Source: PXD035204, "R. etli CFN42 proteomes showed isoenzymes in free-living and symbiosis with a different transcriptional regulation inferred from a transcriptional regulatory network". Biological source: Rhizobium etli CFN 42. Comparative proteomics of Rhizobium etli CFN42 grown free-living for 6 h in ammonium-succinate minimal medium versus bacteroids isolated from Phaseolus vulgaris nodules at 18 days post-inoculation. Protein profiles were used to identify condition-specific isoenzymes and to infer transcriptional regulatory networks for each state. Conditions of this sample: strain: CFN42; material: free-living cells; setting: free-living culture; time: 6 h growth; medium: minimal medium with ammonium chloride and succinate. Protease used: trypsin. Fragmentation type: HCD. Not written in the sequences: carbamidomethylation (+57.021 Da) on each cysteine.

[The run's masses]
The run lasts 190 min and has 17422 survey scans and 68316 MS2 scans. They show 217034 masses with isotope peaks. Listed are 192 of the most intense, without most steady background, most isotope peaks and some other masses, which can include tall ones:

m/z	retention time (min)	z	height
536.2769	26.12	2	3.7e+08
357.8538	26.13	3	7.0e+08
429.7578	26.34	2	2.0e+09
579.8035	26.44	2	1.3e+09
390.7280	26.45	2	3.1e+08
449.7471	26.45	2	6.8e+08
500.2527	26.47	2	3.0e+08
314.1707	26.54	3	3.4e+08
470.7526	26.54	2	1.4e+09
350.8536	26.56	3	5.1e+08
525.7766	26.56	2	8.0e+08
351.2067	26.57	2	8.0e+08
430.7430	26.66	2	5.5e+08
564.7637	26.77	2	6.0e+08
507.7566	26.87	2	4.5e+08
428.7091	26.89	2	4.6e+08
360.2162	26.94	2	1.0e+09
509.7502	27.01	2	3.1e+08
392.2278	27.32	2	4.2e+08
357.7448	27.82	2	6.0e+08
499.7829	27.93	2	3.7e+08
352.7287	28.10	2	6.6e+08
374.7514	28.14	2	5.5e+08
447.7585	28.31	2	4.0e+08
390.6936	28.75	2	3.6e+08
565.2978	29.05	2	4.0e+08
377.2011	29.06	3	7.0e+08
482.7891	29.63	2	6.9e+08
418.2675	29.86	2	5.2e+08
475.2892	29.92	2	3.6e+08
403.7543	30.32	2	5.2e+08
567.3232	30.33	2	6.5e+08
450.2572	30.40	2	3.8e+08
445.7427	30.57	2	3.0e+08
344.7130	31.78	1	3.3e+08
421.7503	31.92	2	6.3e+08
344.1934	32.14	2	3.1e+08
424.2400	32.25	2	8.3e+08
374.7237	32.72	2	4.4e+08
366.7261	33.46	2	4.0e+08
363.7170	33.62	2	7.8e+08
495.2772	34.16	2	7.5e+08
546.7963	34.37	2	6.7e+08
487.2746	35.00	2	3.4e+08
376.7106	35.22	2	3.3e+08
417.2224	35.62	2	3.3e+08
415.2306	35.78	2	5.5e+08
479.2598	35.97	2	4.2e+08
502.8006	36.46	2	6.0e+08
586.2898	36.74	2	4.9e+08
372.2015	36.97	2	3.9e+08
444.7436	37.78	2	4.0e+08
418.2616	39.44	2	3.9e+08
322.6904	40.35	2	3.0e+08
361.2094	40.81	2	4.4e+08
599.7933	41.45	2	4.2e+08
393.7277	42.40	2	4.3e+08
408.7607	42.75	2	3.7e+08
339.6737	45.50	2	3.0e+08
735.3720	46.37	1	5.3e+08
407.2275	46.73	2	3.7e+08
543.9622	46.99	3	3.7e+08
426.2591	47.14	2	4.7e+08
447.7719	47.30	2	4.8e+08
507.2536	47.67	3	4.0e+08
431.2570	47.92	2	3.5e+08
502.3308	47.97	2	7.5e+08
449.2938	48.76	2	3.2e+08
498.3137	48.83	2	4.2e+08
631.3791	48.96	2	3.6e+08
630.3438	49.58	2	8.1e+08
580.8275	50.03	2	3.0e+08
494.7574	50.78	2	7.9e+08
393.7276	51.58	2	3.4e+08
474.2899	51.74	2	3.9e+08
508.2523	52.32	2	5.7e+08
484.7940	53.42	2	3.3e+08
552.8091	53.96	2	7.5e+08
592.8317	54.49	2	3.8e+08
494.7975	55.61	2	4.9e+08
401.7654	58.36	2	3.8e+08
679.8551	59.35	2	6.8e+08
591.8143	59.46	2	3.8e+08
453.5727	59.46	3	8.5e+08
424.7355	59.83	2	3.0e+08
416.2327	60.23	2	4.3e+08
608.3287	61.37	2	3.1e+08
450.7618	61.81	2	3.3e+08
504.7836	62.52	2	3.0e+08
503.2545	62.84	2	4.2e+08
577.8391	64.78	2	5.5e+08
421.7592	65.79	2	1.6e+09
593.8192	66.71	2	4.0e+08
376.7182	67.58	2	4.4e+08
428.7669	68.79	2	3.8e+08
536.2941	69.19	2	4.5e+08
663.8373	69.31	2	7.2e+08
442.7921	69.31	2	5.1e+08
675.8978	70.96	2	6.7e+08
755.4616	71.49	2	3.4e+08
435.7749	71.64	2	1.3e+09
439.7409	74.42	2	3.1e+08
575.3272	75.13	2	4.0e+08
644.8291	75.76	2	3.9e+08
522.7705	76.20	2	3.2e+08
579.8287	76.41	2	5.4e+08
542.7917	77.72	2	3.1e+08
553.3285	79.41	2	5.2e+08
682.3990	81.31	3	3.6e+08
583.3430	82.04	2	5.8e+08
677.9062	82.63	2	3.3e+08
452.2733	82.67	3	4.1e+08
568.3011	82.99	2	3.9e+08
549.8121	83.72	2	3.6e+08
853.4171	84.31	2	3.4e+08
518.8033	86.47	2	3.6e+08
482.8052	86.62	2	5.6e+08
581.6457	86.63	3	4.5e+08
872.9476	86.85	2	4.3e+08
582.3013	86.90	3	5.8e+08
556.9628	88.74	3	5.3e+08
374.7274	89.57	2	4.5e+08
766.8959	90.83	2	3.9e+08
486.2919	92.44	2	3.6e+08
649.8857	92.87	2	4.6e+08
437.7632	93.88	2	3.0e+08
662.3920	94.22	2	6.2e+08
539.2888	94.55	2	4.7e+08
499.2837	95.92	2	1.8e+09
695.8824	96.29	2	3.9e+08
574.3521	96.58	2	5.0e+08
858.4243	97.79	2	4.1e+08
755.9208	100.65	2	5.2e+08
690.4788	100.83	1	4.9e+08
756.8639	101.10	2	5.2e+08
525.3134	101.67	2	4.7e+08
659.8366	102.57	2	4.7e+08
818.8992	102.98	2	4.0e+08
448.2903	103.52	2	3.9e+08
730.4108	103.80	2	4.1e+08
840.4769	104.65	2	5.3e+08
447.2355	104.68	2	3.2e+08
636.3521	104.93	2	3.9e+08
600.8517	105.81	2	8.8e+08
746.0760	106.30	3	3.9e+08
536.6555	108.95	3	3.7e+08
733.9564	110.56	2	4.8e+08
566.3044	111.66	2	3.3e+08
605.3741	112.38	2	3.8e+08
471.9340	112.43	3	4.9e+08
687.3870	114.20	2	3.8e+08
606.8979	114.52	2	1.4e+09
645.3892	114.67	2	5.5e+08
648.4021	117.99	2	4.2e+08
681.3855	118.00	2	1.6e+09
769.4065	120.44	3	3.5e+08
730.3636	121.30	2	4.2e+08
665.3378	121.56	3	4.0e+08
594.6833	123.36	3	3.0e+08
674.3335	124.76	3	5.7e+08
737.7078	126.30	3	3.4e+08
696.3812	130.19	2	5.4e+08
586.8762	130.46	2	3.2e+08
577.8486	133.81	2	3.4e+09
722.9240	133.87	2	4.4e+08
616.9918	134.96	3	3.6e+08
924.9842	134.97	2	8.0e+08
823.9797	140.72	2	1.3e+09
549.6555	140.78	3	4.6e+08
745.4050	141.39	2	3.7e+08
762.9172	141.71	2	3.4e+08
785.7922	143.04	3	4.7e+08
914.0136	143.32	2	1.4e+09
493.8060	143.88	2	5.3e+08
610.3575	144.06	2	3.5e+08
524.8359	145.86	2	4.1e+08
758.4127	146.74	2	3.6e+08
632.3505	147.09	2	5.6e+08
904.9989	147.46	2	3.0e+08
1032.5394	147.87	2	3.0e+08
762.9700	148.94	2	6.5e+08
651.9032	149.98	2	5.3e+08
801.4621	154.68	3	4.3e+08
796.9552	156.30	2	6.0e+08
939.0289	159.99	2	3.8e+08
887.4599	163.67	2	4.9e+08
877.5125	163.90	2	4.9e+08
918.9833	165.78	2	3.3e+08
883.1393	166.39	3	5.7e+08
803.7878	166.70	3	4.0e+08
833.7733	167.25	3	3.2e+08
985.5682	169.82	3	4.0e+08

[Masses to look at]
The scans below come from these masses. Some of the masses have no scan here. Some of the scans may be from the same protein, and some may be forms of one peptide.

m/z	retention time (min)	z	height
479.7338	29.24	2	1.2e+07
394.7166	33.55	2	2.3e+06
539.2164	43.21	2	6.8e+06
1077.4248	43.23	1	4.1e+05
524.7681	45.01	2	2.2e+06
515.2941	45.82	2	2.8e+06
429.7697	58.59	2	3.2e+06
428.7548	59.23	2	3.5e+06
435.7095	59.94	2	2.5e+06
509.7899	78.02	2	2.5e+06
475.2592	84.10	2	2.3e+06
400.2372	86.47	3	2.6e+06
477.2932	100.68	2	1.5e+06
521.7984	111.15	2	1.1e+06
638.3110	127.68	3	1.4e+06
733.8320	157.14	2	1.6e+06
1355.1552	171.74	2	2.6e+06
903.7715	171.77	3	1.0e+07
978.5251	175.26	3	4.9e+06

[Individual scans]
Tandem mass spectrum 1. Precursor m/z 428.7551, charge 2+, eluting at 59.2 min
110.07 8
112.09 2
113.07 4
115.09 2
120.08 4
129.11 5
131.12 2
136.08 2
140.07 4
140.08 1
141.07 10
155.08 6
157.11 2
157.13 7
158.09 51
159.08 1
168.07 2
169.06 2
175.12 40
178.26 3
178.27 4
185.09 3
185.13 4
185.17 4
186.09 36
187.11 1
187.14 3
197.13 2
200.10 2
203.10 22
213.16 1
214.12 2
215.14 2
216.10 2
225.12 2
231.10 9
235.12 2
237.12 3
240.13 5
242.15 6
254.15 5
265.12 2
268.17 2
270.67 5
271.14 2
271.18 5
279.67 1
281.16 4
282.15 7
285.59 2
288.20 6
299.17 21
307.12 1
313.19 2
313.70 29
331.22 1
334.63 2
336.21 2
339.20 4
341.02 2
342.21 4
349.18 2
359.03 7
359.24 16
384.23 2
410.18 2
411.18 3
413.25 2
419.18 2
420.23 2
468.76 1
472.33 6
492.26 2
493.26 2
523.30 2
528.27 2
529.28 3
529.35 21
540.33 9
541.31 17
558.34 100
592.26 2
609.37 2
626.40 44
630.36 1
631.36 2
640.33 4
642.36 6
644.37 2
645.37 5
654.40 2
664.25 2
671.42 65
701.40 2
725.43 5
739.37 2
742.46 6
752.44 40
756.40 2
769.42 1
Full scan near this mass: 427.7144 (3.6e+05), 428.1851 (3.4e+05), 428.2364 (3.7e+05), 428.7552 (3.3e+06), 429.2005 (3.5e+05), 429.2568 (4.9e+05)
Assignment: NAIQAALR, probability 0.99
Explained peaks: 112.09 -> imm(R-NH3), 157.11 -> y1-H2O, 157.13 -> int. AI-CO, 158.09 -> a2, 169.06 -> b2-NH3, 175.12 -> y1, 185.13 -> int. AI, 186.09 -> b2, 200.10 -> int. QA, 242.15 -> int. IQ, 271.14 -> int. QAA, 271.18 -> a3, 279.67 -> y5^2+, 281.16 -> b3-H2O, 282.15 -> b3-NH3, 288.20 -> y2, 299.17 -> b3, 313.19 -> int. AIQ, 336.21 -> y6^2+, 342.21 -> y3-NH3, 359.24 -> y3, 384.23 -> int. AIQA, 413.25 -> y4-NH3, 541.31 -> y5-NH3, 558.34 -> y5, 654.40 -> y6-NH3, 671.42 -> y6, 725.43 -> y7-NH3, 742.46 -> y7

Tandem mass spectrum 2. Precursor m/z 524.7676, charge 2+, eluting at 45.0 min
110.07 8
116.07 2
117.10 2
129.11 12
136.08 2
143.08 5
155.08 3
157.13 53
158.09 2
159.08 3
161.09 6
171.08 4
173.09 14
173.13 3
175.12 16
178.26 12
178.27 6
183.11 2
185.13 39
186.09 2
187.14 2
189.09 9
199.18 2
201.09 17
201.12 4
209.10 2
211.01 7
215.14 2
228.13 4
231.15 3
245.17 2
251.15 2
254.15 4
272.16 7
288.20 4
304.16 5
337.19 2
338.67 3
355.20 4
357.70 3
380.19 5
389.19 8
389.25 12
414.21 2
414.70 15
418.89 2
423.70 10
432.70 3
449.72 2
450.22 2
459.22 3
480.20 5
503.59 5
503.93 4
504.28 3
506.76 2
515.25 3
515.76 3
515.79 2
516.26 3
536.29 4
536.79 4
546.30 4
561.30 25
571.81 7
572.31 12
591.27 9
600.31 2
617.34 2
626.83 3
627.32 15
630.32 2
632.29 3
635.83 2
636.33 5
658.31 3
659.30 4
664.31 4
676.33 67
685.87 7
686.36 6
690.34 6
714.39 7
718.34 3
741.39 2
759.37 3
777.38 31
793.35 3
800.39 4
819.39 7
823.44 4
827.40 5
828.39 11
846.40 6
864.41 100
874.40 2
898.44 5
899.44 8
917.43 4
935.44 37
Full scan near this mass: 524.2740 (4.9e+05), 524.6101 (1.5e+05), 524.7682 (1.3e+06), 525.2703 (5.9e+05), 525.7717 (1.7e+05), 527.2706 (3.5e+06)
Assignment: LASTN[+0.9840]GDTLR, probability 0.99
Explained peaks: 157.13 -> a2, 158.09 -> y1-NH3, 159.08 -> int. AS, 161.09 -> int. ST-CO, 171.08 -> int. ST-H2O, 175.12 -> y1, 185.13 -> b2, 187.14 -> int. TL-CO, 189.09 -> int. ST, 215.14 -> int. TL, 254.15 -> b3-H2O, 272.16 -> b3, 288.20 -> y2, 338.67 -> y6^2+, 355.20 -> b4-H2O, 380.19 -> y7-H2O^2+, 389.19 -> y7^2+, 389.25 -> y3, 423.70 -> y8-H2O^2+, 459.22 -> y9-H2O^2+, 504.28 -> y4, 515.76 -> precursor-H2O^2+, 516.26 -> precursor-H2O^2+ 13C, 561.30 -> y5, 658.31 -> y6-H2O, 659.30 -> y6-NH3, 676.33 -> y6, 759.37 -> y7-H2O, 777.38 -> y7, 846.40 -> y8-H2O, 864.41 -> y8, 917.43 -> y9-H2O, 935.44 -> y9

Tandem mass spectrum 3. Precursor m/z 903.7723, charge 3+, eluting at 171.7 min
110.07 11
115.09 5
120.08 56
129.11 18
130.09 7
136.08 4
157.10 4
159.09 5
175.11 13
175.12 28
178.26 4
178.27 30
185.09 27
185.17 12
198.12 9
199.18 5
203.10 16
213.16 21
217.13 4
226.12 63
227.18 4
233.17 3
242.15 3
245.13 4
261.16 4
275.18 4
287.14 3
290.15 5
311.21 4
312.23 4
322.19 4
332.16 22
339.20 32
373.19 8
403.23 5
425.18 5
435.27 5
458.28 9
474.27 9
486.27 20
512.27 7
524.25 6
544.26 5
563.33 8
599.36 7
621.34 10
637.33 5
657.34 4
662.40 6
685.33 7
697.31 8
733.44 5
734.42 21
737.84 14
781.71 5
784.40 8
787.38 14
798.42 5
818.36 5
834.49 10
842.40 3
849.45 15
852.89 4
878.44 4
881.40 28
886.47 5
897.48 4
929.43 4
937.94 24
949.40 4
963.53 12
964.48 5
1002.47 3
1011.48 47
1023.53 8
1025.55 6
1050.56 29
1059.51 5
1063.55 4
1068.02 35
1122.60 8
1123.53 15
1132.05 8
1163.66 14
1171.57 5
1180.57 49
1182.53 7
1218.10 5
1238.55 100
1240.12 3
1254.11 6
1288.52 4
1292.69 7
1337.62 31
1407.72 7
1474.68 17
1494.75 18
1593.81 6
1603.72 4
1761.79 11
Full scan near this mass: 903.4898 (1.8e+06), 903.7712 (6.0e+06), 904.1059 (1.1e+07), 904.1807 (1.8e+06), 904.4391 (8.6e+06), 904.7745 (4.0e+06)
Assignment: TTFPQIFIGTEHVGGCDDLFALDR, probability 0.99
Explained peaks: 110.07 -> imm(H), 120.08 -> imm(F), 157.10 -> int. VG, 175.11 -> a2, 175.12 -> y1, 185.09 -> b2-H2O, 198.12 -> int. PQ-CO, 203.10 -> b2, 217.13 -> int. FP-CO, 226.12 -> int. PQ, 233.17 -> int. IF-CO, 242.15 -> int. QI, 245.13 -> int. FP, 261.16 -> int. IF, 290.15 -> y2, 332.16 -> b3-H2O, 339.20 -> int. PQI, 373.19 -> int. FPQ, 403.23 -> y3, 425.18 -> int. GTEH, 474.27 -> y4, 486.27 -> int. FPQI, 599.36 -> int. PQIFI, 621.34 -> y5, 734.42 -> y6, 737.84 -> y13^2+, 784.40 -> b15-H2O^2+, 787.38 -> y21^3+, 849.45 -> y7, 852.89 -> y15^2+, 881.40 -> y16^2+, 929.43 -> y17-NH3^2+, 937.94 -> y17^2+, 964.48 -> y8, 1002.47 -> y18-H2O^2+, 1011.48 -> y18^2+, 1059.51 -> y19-NH3^2+, 1068.02 -> y19^2+, 1123.53 -> y20-NH3^2+, 1132.05 -> y20^2+, 1171.57 -> y21-H2O^2+, 1180.57 -> y21^2+, 1238.55 -> y11, 1254.11 -> y22^2+, 1337.62 -> y12, 1474.68 -> y13, 1603.72 -> y14, 1761.79 -> y16
Probable co-eluting peptide: VLVSDELSETAVQIFR/2 at m/z 903.49, with 213.16 -> b2, 312.23 -> b3, 322.19 -> y2, 435.27 -> y3, 563.33 -> y4, 662.40 -> y5, 733.44 -> y6, 834.49 -> y7, 963.53 -> y8, 1050.56 -> y9, 1292.69 -> y11, 1407.72 -> y12, 1494.75 -> y13, 1593.81 -> y14

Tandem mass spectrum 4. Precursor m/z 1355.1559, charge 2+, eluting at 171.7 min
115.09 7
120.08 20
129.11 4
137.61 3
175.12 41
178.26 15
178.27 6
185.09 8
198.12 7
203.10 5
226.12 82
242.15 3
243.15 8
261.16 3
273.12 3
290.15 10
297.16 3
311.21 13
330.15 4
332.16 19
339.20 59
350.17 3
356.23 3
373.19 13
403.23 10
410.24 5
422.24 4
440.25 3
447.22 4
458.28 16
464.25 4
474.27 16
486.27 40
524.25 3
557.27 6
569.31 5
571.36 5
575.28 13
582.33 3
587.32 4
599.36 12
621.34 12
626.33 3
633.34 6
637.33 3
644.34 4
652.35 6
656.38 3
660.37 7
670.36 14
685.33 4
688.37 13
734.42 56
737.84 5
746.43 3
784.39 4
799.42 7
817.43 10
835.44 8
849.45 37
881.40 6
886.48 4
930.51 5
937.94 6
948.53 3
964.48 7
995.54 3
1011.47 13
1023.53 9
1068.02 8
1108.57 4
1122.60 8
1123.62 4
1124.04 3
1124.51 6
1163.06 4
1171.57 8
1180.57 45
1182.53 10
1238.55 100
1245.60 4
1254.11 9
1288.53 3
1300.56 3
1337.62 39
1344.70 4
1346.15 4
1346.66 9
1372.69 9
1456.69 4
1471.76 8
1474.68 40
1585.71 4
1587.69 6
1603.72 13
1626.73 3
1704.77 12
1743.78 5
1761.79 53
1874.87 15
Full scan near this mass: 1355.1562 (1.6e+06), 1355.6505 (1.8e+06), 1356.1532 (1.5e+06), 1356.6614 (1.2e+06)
Same neutral mass as scan 3, at another charge and at about the same time. Recurring here: that scan's y14, y16, y16^2+, y17^2+, y18^2+, y19^2+, y21^2+ and y22^2+.
Assignment: TTFPQIFIGTEHVGGCDDLFALDR, probability 0.99
Explained peaks: 120.08 -> imm(F), 175.12 -> y1, 185.09 -> b2-H2O, 198.12 -> int. PQ-CO, 203.10 -> b2, 226.12 -> int. PQ, 242.15 -> int. QI, 261.16 -> int. IF, 273.12 -> y2-NH3, 290.15 -> y2, 332.16 -> b3-H2O, 339.20 -> int. PQI, 350.17 -> b3, 373.19 -> int. FPQ, 403.23 -> y3, 447.22 -> b4, 474.27 -> y4, 486.27 -> int. FPQI, 557.27 -> b5-H2O, 575.28 -> b5, 599.36 -> int. PQIFI, 621.34 -> y5, 656.38 -> int. PQIFIG, 660.37 -> a6, 670.36 -> b6-H2O, 688.37 -> b6, 734.42 -> y6, 737.84 -> y13^2+, 817.43 -> b7-H2O, 835.44 -> b7, 849.45 -> y7, 881.40 -> y16^2+, 930.51 -> b8-H2O, 937.94 -> y17^2+, 948.53 -> b8, 964.48 -> y8, 1011.47 -> y18^2+, 1068.02 -> y19^2+, 1124.51 -> y9, 1171.57 -> y21-H2O^2+, 1180.57 -> y21^2+, 1238.55 -> y11, 1245.60 -> y22-NH3^2+, 1254.11 -> y22^2+, 1337.62 -> y12, 1344.70 -> a12, 1346.15 -> precursor-H2O^2+, 1346.66 -> precursor-H2O^2+ 13C, 1372.69 -> b12, 1471.76 -> b13, 1474.68 -> y13, 1585.71 -> y14-H2O, 1603.72 -> y14, 1704.77 -> y15, 1743.78 -> y16-H2O, 1761.79 -> y16, 1874.87 -> y17

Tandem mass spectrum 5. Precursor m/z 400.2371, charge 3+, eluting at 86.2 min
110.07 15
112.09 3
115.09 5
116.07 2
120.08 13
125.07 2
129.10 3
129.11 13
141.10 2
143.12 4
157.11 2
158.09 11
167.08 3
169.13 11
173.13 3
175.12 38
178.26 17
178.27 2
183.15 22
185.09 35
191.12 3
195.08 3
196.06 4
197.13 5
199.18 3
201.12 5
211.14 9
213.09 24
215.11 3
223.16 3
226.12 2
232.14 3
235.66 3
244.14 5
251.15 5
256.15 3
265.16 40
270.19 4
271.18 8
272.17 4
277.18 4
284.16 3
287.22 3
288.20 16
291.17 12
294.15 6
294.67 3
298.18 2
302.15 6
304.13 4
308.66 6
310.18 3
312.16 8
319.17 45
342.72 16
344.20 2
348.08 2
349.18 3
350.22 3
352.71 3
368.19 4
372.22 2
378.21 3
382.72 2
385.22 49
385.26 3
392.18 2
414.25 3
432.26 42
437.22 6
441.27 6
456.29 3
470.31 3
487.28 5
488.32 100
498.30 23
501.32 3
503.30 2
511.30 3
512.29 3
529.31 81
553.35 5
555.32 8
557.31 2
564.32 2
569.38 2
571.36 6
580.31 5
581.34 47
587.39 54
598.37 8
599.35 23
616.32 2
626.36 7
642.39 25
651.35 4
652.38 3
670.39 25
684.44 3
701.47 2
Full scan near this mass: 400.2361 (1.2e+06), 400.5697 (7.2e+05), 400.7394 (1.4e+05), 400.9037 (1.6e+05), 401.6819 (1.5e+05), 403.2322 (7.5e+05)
Assignment: RLDITAPLSGR, probability 0.99
Explained peaks: 112.09 -> imm(R-NH3), 157.11 -> y1-H2O, 158.09 -> y1-NH3, 173.13 -> int. LS-CO, 175.12 -> y1, 183.15 -> int. PL-CO, 201.12 -> int. LS, 211.14 -> int. PL, 215.11 -> y2-NH3, 232.14 -> y2, 256.15 -> y5-H2O^2+, 265.16 -> y5^2+, 270.19 -> b2, 291.17 -> b5-H2O^2+, 298.18 -> int. PLS, 302.15 -> y3-NH3, 319.17 -> y3, 368.19 -> b3-NH3, 385.22 -> b3, 414.25 -> y4-H2O, 432.26 -> y4, 470.31 -> a4, 498.30 -> b4, 511.30 -> y5-H2O, 512.29 -> y5-NH3, 529.31 -> y5, 571.36 -> a5, 581.34 -> b5-H2O, 599.35 -> b5, 642.39 -> a6, 652.38 -> b6-H2O, 670.39 -> b6

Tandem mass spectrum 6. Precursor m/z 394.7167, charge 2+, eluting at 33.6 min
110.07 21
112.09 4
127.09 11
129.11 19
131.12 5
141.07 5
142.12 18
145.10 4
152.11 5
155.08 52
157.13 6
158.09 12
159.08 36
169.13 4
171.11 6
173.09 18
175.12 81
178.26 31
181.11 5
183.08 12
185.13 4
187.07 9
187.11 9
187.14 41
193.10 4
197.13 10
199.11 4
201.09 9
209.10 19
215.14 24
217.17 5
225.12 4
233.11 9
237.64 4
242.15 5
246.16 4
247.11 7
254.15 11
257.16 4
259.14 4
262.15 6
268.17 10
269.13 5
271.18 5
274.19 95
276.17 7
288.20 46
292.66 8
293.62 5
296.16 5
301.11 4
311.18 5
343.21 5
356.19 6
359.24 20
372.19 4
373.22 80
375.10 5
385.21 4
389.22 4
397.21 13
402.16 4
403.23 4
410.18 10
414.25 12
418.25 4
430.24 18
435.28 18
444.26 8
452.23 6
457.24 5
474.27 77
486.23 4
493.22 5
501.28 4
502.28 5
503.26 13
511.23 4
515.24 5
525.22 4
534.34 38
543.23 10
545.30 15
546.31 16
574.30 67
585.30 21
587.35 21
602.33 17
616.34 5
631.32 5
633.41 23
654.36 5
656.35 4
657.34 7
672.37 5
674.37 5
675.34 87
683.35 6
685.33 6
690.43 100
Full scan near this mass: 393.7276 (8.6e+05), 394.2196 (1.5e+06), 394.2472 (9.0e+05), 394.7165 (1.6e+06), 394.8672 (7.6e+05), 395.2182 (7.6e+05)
Assignment: ITANDVR, probability 0.98
Explained peaks: 112.09 -> imm(R-NH3), 158.09 -> y1-NH3, 175.12 -> y1, 187.14 -> a2, 197.13 -> b2-H2O, 215.14 -> b2, 257.16 -> y2-NH3, 268.17 -> b3-H2O, 274.19 -> y2, 301.11 -> int. AND, 372.19 -> y3-NH3, 389.22 -> y3, 402.16 -> int. TAND, 486.23 -> y4-NH3, 503.26 -> y4, 574.30 -> y5, 657.34 -> y6-H2O, 675.34 -> y6

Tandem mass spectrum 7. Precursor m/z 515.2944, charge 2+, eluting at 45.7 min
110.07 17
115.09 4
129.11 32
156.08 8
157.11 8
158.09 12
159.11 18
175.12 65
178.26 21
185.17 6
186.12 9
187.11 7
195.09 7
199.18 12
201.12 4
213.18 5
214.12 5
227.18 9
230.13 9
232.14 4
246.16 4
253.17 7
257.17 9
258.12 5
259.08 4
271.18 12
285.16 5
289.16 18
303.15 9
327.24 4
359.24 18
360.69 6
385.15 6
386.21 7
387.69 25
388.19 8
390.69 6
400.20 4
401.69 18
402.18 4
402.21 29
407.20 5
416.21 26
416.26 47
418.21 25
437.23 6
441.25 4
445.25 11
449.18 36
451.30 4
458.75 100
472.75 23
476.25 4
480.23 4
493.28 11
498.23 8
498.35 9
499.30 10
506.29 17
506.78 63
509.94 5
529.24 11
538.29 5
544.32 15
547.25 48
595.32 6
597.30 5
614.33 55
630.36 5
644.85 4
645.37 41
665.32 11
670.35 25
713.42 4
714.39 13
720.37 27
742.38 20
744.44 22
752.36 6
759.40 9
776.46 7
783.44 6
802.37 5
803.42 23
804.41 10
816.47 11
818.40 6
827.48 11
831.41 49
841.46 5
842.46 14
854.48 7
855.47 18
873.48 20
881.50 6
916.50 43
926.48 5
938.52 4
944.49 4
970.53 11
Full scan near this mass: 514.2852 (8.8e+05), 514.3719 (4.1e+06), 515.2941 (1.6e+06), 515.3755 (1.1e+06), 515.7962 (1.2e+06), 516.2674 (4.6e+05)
Assignment: RGTALDQLR, probability 0.98
Explained peaks: 157.11 -> y1-H2O, 158.09 -> y1-NH3, 175.12 -> y1, 271.18 -> y2-NH3, 386.21 -> b4, 416.26 -> y3, 499.30 -> b5, 506.29 -> precursor-H2O^2+, 506.78 -> precursor-NH3^2+, 597.30 -> b6-NH3, 614.33 -> b6, 714.39 -> a7, 742.38 -> b7, 827.48 -> a8, 855.47 -> b8, 873.48 -> y8

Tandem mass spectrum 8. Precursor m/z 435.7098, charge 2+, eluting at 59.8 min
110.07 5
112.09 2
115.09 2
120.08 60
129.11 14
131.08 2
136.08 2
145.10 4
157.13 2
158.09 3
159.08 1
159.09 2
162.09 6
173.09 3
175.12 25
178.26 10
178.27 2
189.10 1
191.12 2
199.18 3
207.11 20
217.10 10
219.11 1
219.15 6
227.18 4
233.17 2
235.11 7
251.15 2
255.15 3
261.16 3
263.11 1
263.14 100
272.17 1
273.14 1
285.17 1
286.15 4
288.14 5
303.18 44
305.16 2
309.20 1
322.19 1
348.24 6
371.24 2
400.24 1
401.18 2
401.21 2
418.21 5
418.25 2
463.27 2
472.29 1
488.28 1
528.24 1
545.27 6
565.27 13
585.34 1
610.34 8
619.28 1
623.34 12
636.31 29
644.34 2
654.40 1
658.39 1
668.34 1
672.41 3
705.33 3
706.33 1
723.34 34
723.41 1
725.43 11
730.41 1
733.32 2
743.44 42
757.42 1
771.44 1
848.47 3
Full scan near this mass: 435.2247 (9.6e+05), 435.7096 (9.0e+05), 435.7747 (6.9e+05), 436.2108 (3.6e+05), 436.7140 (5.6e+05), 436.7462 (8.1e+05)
Assignment: FSAFDQR, probability 0.99
Explained peaks: 112.09 -> imm(R-NH3), 120.08 -> imm(F), 131.08 -> int. SA-CO, 158.09 -> y1-NH3, 159.08 -> int. SA, 175.12 -> y1, 191.12 -> int. AF-CO, 207.11 -> a2, 217.10 -> b2-H2O, 219.11 -> int. AF, 235.11 -> b2, 285.17 -> y2-H2O, 286.15 -> y2-NH3, 288.14 -> b3-H2O, 303.18 -> y2, 401.18 -> y3-NH3, 418.21 -> y3, 565.27 -> y4, 619.28 -> y5-NH3, 636.31 -> y5, 705.33 -> y6-H2O, 723.34 -> y6

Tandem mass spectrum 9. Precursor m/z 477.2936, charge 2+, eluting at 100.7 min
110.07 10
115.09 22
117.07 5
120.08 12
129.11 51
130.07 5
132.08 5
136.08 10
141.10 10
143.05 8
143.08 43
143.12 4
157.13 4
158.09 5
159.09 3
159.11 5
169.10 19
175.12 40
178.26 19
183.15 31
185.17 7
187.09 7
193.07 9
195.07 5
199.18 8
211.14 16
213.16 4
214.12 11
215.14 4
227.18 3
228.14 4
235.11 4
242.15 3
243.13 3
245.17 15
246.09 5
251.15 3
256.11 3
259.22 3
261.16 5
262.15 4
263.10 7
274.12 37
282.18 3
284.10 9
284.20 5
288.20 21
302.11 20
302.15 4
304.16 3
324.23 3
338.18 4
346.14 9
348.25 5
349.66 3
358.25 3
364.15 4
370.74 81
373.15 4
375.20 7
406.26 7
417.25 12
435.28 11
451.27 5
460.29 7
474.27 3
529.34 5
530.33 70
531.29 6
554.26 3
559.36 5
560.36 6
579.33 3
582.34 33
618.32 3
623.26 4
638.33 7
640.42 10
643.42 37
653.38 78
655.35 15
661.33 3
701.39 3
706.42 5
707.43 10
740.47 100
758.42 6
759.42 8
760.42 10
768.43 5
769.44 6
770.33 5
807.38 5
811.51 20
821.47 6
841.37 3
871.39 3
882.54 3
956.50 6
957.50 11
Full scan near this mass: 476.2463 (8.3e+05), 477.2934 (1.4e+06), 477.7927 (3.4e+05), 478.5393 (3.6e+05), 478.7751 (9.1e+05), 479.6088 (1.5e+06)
Assignment: AAAPILELR, probability 0.99
Explained peaks: 115.09 -> a2, 143.08 -> b2, 158.09 -> y1-NH3, 175.12 -> y1, 214.12 -> b3, 282.18 -> int. API, 288.20 -> y2, 324.23 -> int. PIL, 370.74 -> y6^2+, 406.26 -> y7^2+, 417.25 -> y3, 530.33 -> y4, 643.42 -> y5, 740.47 -> y6, 811.51 -> y7, 882.54 -> y8

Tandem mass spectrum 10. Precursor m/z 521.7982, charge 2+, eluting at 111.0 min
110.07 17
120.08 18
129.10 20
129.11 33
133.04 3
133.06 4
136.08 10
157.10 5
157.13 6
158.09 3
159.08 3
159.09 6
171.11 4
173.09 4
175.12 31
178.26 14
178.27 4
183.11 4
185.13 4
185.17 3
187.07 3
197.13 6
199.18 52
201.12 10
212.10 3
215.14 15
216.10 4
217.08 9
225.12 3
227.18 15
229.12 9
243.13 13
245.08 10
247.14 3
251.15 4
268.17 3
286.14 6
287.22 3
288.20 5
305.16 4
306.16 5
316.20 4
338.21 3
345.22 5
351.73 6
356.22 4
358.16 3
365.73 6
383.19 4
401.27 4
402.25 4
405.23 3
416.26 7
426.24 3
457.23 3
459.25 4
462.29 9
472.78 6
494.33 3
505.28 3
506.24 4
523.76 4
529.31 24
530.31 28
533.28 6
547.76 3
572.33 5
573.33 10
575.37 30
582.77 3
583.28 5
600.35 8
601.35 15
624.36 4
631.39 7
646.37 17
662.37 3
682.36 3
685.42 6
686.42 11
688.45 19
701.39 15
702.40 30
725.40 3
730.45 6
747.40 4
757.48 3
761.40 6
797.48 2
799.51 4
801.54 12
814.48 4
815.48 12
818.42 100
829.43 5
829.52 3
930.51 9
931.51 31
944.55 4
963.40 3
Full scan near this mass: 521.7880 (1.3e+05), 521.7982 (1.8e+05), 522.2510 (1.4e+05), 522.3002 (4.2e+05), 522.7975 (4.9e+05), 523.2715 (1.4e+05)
Compared with scan 5, this peptide measures about 156.11 Da lighter. Recurring here: scan 5's y1 and y5. Moved by the same mass: scan 5's b3 to 229.12 (b2 here).
Assignment: LDITAPLSGR, probability 0.80
Explained peaks: 158.09 -> y1-NH3, 175.12 -> y1, 201.12 -> a2, 229.12 -> b2, 529.31 -> y5, 600.35 -> y6, 701.39 -> y7, 814.48 -> y8

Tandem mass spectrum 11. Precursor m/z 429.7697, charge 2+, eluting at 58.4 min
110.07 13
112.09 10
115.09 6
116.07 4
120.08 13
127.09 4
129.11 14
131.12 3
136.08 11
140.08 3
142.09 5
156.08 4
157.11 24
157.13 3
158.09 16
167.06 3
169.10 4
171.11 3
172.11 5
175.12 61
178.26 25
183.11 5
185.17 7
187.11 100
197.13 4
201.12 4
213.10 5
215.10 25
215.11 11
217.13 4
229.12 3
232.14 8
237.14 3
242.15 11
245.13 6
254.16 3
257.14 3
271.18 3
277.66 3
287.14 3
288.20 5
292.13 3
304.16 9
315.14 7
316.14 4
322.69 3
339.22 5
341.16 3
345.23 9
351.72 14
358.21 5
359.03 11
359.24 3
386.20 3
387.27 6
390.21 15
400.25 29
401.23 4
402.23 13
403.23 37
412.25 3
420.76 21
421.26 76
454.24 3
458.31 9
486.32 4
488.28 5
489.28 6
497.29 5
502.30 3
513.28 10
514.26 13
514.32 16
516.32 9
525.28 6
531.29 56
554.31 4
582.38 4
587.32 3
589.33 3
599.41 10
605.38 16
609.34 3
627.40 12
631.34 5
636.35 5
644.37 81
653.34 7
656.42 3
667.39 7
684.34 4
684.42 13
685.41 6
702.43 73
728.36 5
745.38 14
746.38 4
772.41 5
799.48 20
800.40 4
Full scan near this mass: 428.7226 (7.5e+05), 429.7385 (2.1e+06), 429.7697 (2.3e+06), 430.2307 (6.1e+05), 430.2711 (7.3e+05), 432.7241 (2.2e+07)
Assignment: RPFLIGR, probability 0.99
Explained peaks: 112.09 -> imm(R-NH3), 120.08 -> imm(F), 157.11 -> y1-H2O, 158.09 -> y1-NH3, 175.12 -> y1, 215.11 -> y2-NH3, 232.14 -> y2, 237.14 -> b2-NH3, 254.16 -> b2, 345.23 -> y3, 351.72 -> y6^2+, 358.21 -> int. PFL, 401.23 -> b3, 420.76 -> precursor-H2O^2+, 421.26 -> precursor-NH3^2+, 458.31 -> y4, 486.32 -> a4, 497.29 -> b4-NH3, 514.32 -> b4, 599.41 -> a5, 605.38 -> y5, 627.40 -> b5, 656.42 -> a6, 667.39 -> b6-NH3, 684.42 -> b6, 685.41 -> y6-NH3, 702.43 -> y6

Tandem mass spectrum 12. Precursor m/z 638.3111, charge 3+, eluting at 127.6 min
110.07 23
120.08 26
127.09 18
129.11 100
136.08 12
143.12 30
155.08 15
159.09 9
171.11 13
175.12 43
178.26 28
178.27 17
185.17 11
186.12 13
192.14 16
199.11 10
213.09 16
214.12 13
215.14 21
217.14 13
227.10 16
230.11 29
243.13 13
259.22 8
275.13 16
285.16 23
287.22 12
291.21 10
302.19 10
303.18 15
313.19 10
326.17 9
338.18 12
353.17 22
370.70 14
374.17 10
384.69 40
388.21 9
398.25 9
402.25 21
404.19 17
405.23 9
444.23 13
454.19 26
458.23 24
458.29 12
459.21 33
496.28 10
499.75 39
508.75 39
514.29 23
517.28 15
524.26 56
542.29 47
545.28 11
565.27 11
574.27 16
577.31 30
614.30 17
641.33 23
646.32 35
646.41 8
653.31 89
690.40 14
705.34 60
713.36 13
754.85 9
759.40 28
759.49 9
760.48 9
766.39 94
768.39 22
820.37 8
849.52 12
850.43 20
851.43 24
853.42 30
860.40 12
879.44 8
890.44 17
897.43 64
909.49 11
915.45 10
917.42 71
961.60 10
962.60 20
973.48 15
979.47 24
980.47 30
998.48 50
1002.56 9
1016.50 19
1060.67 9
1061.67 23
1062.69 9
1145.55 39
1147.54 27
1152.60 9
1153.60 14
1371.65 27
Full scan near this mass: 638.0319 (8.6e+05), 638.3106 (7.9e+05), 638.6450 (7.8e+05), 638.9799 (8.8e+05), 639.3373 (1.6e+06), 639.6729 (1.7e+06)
Assignment: GPLHHPEFTMLEWYR, probability 0.99
Explained peaks: 110.07 -> imm(H), 120.08 -> imm(F), 127.09 -> a2, 136.08 -> imm(Y), 155.08 -> b2, 159.09 -> imm(W), 175.12 -> y1, 199.11 -> int. PE-CO, 215.14 -> int. LE-CO, 227.10 -> int. PE, 243.13 -> int. LE, 275.13 -> int. HH, 338.18 -> y2, 374.17 -> int. PEF, 384.69 -> b7^2+, 388.21 -> int. LHH, 405.23 -> b4, 458.23 -> b8^2+, 499.75 -> y7^2+, 508.75 -> b9^2+, 514.29 -> a5, 524.26 -> y3, 542.29 -> b5, 565.27 -> b10-H2O^2+, 574.27 -> b10^2+, 653.31 -> y4, 754.85 -> y11^2+, 766.39 -> y5, 768.39 -> b7, 897.43 -> y6, 915.45 -> b8, 980.47 -> y7-H2O, 998.48 -> y7, 1016.50 -> b9, 1145.55 -> y8, 1147.54 -> b10, 1371.65 -> y10

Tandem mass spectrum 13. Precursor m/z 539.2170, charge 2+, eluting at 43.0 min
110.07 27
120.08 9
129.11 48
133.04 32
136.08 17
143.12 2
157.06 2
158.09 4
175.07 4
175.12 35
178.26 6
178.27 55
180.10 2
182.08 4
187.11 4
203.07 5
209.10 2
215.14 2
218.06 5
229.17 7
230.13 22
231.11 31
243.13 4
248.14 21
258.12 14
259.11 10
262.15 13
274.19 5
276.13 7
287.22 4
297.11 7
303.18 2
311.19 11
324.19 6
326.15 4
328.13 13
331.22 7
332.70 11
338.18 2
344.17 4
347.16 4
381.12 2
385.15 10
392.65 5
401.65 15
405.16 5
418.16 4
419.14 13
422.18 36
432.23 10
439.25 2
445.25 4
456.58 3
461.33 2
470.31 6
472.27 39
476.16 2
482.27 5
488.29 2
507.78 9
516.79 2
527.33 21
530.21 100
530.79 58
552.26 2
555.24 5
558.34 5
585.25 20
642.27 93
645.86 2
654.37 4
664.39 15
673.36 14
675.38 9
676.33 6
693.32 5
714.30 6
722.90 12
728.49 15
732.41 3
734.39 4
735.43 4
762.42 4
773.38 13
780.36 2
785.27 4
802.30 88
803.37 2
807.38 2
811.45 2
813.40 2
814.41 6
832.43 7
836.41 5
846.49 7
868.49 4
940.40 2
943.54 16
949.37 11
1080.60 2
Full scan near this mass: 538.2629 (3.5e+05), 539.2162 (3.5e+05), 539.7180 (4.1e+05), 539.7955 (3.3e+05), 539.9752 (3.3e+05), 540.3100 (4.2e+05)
Assignment: QFCGYCSR, probability 0.99
Explained peaks: 120.08 -> imm(F), 133.04 -> imm(C(cam)), 136.08 -> imm(Y), 158.09 -> y1-NH3, 175.12 -> y1, 218.06 -> int. CG, 248.14 -> a2, 258.12 -> b2-H2O, 259.11 -> b2-NH3, 262.15 -> y2, 276.13 -> b2, 381.12 -> int. CGY, 392.65 -> y6-H2O^2+, 401.65 -> y6^2+, 405.16 -> y3-NH3, 418.16 -> b3-H2O, 419.14 -> b3-NH3, 422.18 -> y3, 476.16 -> b4-NH3, 530.21 -> precursor-H2O^2+, 585.25 -> y4, 642.27 -> y5, 785.27 -> y6-NH3, 802.30 -> y6, 949.37 -> y7

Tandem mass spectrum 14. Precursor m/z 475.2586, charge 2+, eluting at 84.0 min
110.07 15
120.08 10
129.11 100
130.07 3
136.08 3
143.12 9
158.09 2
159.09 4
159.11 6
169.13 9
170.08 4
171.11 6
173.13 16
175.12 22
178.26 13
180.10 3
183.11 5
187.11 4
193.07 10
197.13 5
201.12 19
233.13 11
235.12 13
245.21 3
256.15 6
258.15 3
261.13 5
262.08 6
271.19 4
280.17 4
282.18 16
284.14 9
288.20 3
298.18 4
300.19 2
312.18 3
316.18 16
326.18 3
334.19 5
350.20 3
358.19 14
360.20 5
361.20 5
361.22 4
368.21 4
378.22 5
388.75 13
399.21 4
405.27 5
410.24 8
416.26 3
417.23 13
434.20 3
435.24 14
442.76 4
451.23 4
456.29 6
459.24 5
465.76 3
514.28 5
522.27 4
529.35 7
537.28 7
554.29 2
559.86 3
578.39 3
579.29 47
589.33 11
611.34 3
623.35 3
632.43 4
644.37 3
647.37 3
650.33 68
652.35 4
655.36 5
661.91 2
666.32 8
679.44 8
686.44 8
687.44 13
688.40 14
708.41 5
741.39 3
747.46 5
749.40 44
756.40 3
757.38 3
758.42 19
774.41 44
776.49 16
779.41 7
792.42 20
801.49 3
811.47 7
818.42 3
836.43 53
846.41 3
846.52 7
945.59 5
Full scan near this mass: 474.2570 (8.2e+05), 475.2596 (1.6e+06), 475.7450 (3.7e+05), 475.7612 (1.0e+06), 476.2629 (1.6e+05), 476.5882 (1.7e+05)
Assignment: ISVAGAFER, probability 0.99
Explained peaks: 120.08 -> imm(F), 158.09 -> y1-NH3, 173.13 -> a2, 175.12 -> y1, 183.11 -> b2-H2O, 201.12 -> b2, 258.15 -> int. SVA, 282.18 -> b3-H2O, 300.19 -> b3, 410.24 -> b5-H2O, 434.20 -> y3-NH3, 451.23 -> y3, 522.27 -> y4, 579.29 -> y5, 650.33 -> y6, 749.40 -> y7, 818.42 -> y8-H2O, 836.43 -> y8

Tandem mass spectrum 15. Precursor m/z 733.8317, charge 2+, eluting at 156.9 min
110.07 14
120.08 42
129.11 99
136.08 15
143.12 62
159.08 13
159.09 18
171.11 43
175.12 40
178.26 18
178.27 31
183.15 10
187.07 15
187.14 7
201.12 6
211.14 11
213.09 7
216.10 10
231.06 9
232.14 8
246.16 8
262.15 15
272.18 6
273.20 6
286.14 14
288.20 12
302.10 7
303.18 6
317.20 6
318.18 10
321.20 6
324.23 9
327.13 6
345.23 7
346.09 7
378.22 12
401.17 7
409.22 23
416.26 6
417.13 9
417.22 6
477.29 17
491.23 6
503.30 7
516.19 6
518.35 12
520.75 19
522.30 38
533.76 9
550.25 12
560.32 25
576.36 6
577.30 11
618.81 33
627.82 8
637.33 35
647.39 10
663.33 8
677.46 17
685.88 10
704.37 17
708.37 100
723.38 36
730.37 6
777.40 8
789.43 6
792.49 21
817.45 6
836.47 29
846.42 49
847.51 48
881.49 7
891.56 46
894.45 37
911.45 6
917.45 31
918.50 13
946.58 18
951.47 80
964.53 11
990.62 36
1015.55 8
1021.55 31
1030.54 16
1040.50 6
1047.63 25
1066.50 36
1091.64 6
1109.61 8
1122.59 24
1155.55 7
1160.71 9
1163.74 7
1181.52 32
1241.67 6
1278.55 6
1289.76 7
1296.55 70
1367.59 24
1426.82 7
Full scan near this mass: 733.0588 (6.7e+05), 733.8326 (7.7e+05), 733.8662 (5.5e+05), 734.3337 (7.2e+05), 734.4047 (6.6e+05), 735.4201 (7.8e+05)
Assignment: VADDDGWADLFSR, probability 0.99
Explained peaks: 120.08 -> imm(F), 143.12 -> a2, 159.09 -> imm(W), 171.11 -> b2, 175.12 -> y1, 262.15 -> y2, 286.14 -> b3, 302.10 -> int. ADD, 346.09 -> int. DDD, 401.17 -> b4, 409.22 -> y3, 417.13 -> int. ADDD, 516.19 -> b5, 522.30 -> y4, 637.33 -> y5, 708.37 -> y6, 894.45 -> y7, 951.47 -> y8, 1066.50 -> y9, 1181.52 -> y10, 1278.55 -> y11-H2O, 1296.55 -> y11, 1367.59 -> y12

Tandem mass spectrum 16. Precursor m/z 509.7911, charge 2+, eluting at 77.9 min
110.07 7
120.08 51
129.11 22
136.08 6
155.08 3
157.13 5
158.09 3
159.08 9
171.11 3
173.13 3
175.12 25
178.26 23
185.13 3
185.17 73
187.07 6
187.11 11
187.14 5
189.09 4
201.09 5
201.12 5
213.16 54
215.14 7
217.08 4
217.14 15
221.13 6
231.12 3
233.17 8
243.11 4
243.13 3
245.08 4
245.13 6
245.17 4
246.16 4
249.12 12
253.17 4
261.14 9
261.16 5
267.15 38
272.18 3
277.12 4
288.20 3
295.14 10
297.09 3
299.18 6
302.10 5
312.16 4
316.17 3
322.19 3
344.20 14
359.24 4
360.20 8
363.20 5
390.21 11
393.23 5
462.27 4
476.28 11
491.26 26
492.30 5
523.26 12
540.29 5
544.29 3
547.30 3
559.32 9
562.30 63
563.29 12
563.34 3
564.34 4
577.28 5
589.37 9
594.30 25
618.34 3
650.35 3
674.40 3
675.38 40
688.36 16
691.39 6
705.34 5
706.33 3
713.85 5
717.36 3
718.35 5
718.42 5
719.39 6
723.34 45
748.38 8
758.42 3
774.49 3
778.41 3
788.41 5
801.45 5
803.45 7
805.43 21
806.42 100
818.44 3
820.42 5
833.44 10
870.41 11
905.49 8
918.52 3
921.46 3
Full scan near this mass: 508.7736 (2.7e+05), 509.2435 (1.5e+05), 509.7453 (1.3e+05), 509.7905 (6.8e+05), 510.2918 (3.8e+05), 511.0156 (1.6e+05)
Assignment: LVMLATGASR, probability 0.99
Explained peaks: 158.09 -> y1-NH3, 175.12 -> y1, 185.17 -> a2, 213.16 -> b2, 316.17 -> int. MLA, 344.20 -> b3, 390.21 -> y4, 491.26 -> y5, 544.29 -> y6-H2O, 562.30 -> y6, 675.38 -> y7, 788.41 -> y8-H2O, 806.42 -> y8, 905.49 -> y9

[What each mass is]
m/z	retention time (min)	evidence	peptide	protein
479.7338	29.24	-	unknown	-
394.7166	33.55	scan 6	ITANDVR	Uncharacterized protein (Q2JYB8)
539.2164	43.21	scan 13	QFCGYCSR	grxC
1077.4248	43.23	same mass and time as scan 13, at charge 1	QFCGYCSR	grxC
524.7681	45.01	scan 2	LASTN[+0.9840]GDTLR	Uncharacterized protein (Q2JYB8)
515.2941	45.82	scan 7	RGTALDQLR	prsE
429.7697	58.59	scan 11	RPFLIGR	genX
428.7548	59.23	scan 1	NAIQAALR	genX
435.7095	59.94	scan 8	FSAFDQR	prsE
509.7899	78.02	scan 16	LVMLATGASR	genX
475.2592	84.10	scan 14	ISVAGAFER	genX
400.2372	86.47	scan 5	RLDITAPLSGR	prsE
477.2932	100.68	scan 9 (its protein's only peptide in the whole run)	AAAPILELR	Probable oligopeptide ABC transporter, ATP-binding protein (Q2JZ65) (rests on one peptide)
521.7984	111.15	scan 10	LDITAPLSGR (uncertain)	prsE, if the peptide is right
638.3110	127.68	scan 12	GPLHHPEFTMLEWYR	genX
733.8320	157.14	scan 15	VADDDGWADLFSR	genX
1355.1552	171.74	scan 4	TTFPQIFIGTEHVGGCDDLFALDR	grxC
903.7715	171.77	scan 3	TTFPQIFIGTEHVGGCDDLFALDR	grxC
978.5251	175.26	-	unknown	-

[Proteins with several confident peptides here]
- Scans 1, 11, 12, 14, 15 and 16: 6 peptides of Lysyl-tRNA synthetase protein (genX, Q2K301). These scans cover residues 20-34, 111-125, 169-177, 209-221 and 330-339 of its 353 residues.
- Scans 2 and 6: 2 peptides of Uncharacterized protein (RHE_PF00529, Q2JYB8). These scans cover residues 66-82 of its 110 residues.
- Scans 3, 4 and 13: 2 peptides of Glutaredoxin (grxC, Q2K3S5). These scans cover residues 30-37 and 72-95 of its 105 residues.
- Scans 5, 7 and 8: 3 peptides of Membrane fusion protein (MFP) family protein (prsE, Q2K594). These scans cover residues 275-294 and 347-353 of its 435 residues. Scan 10 may belong here too.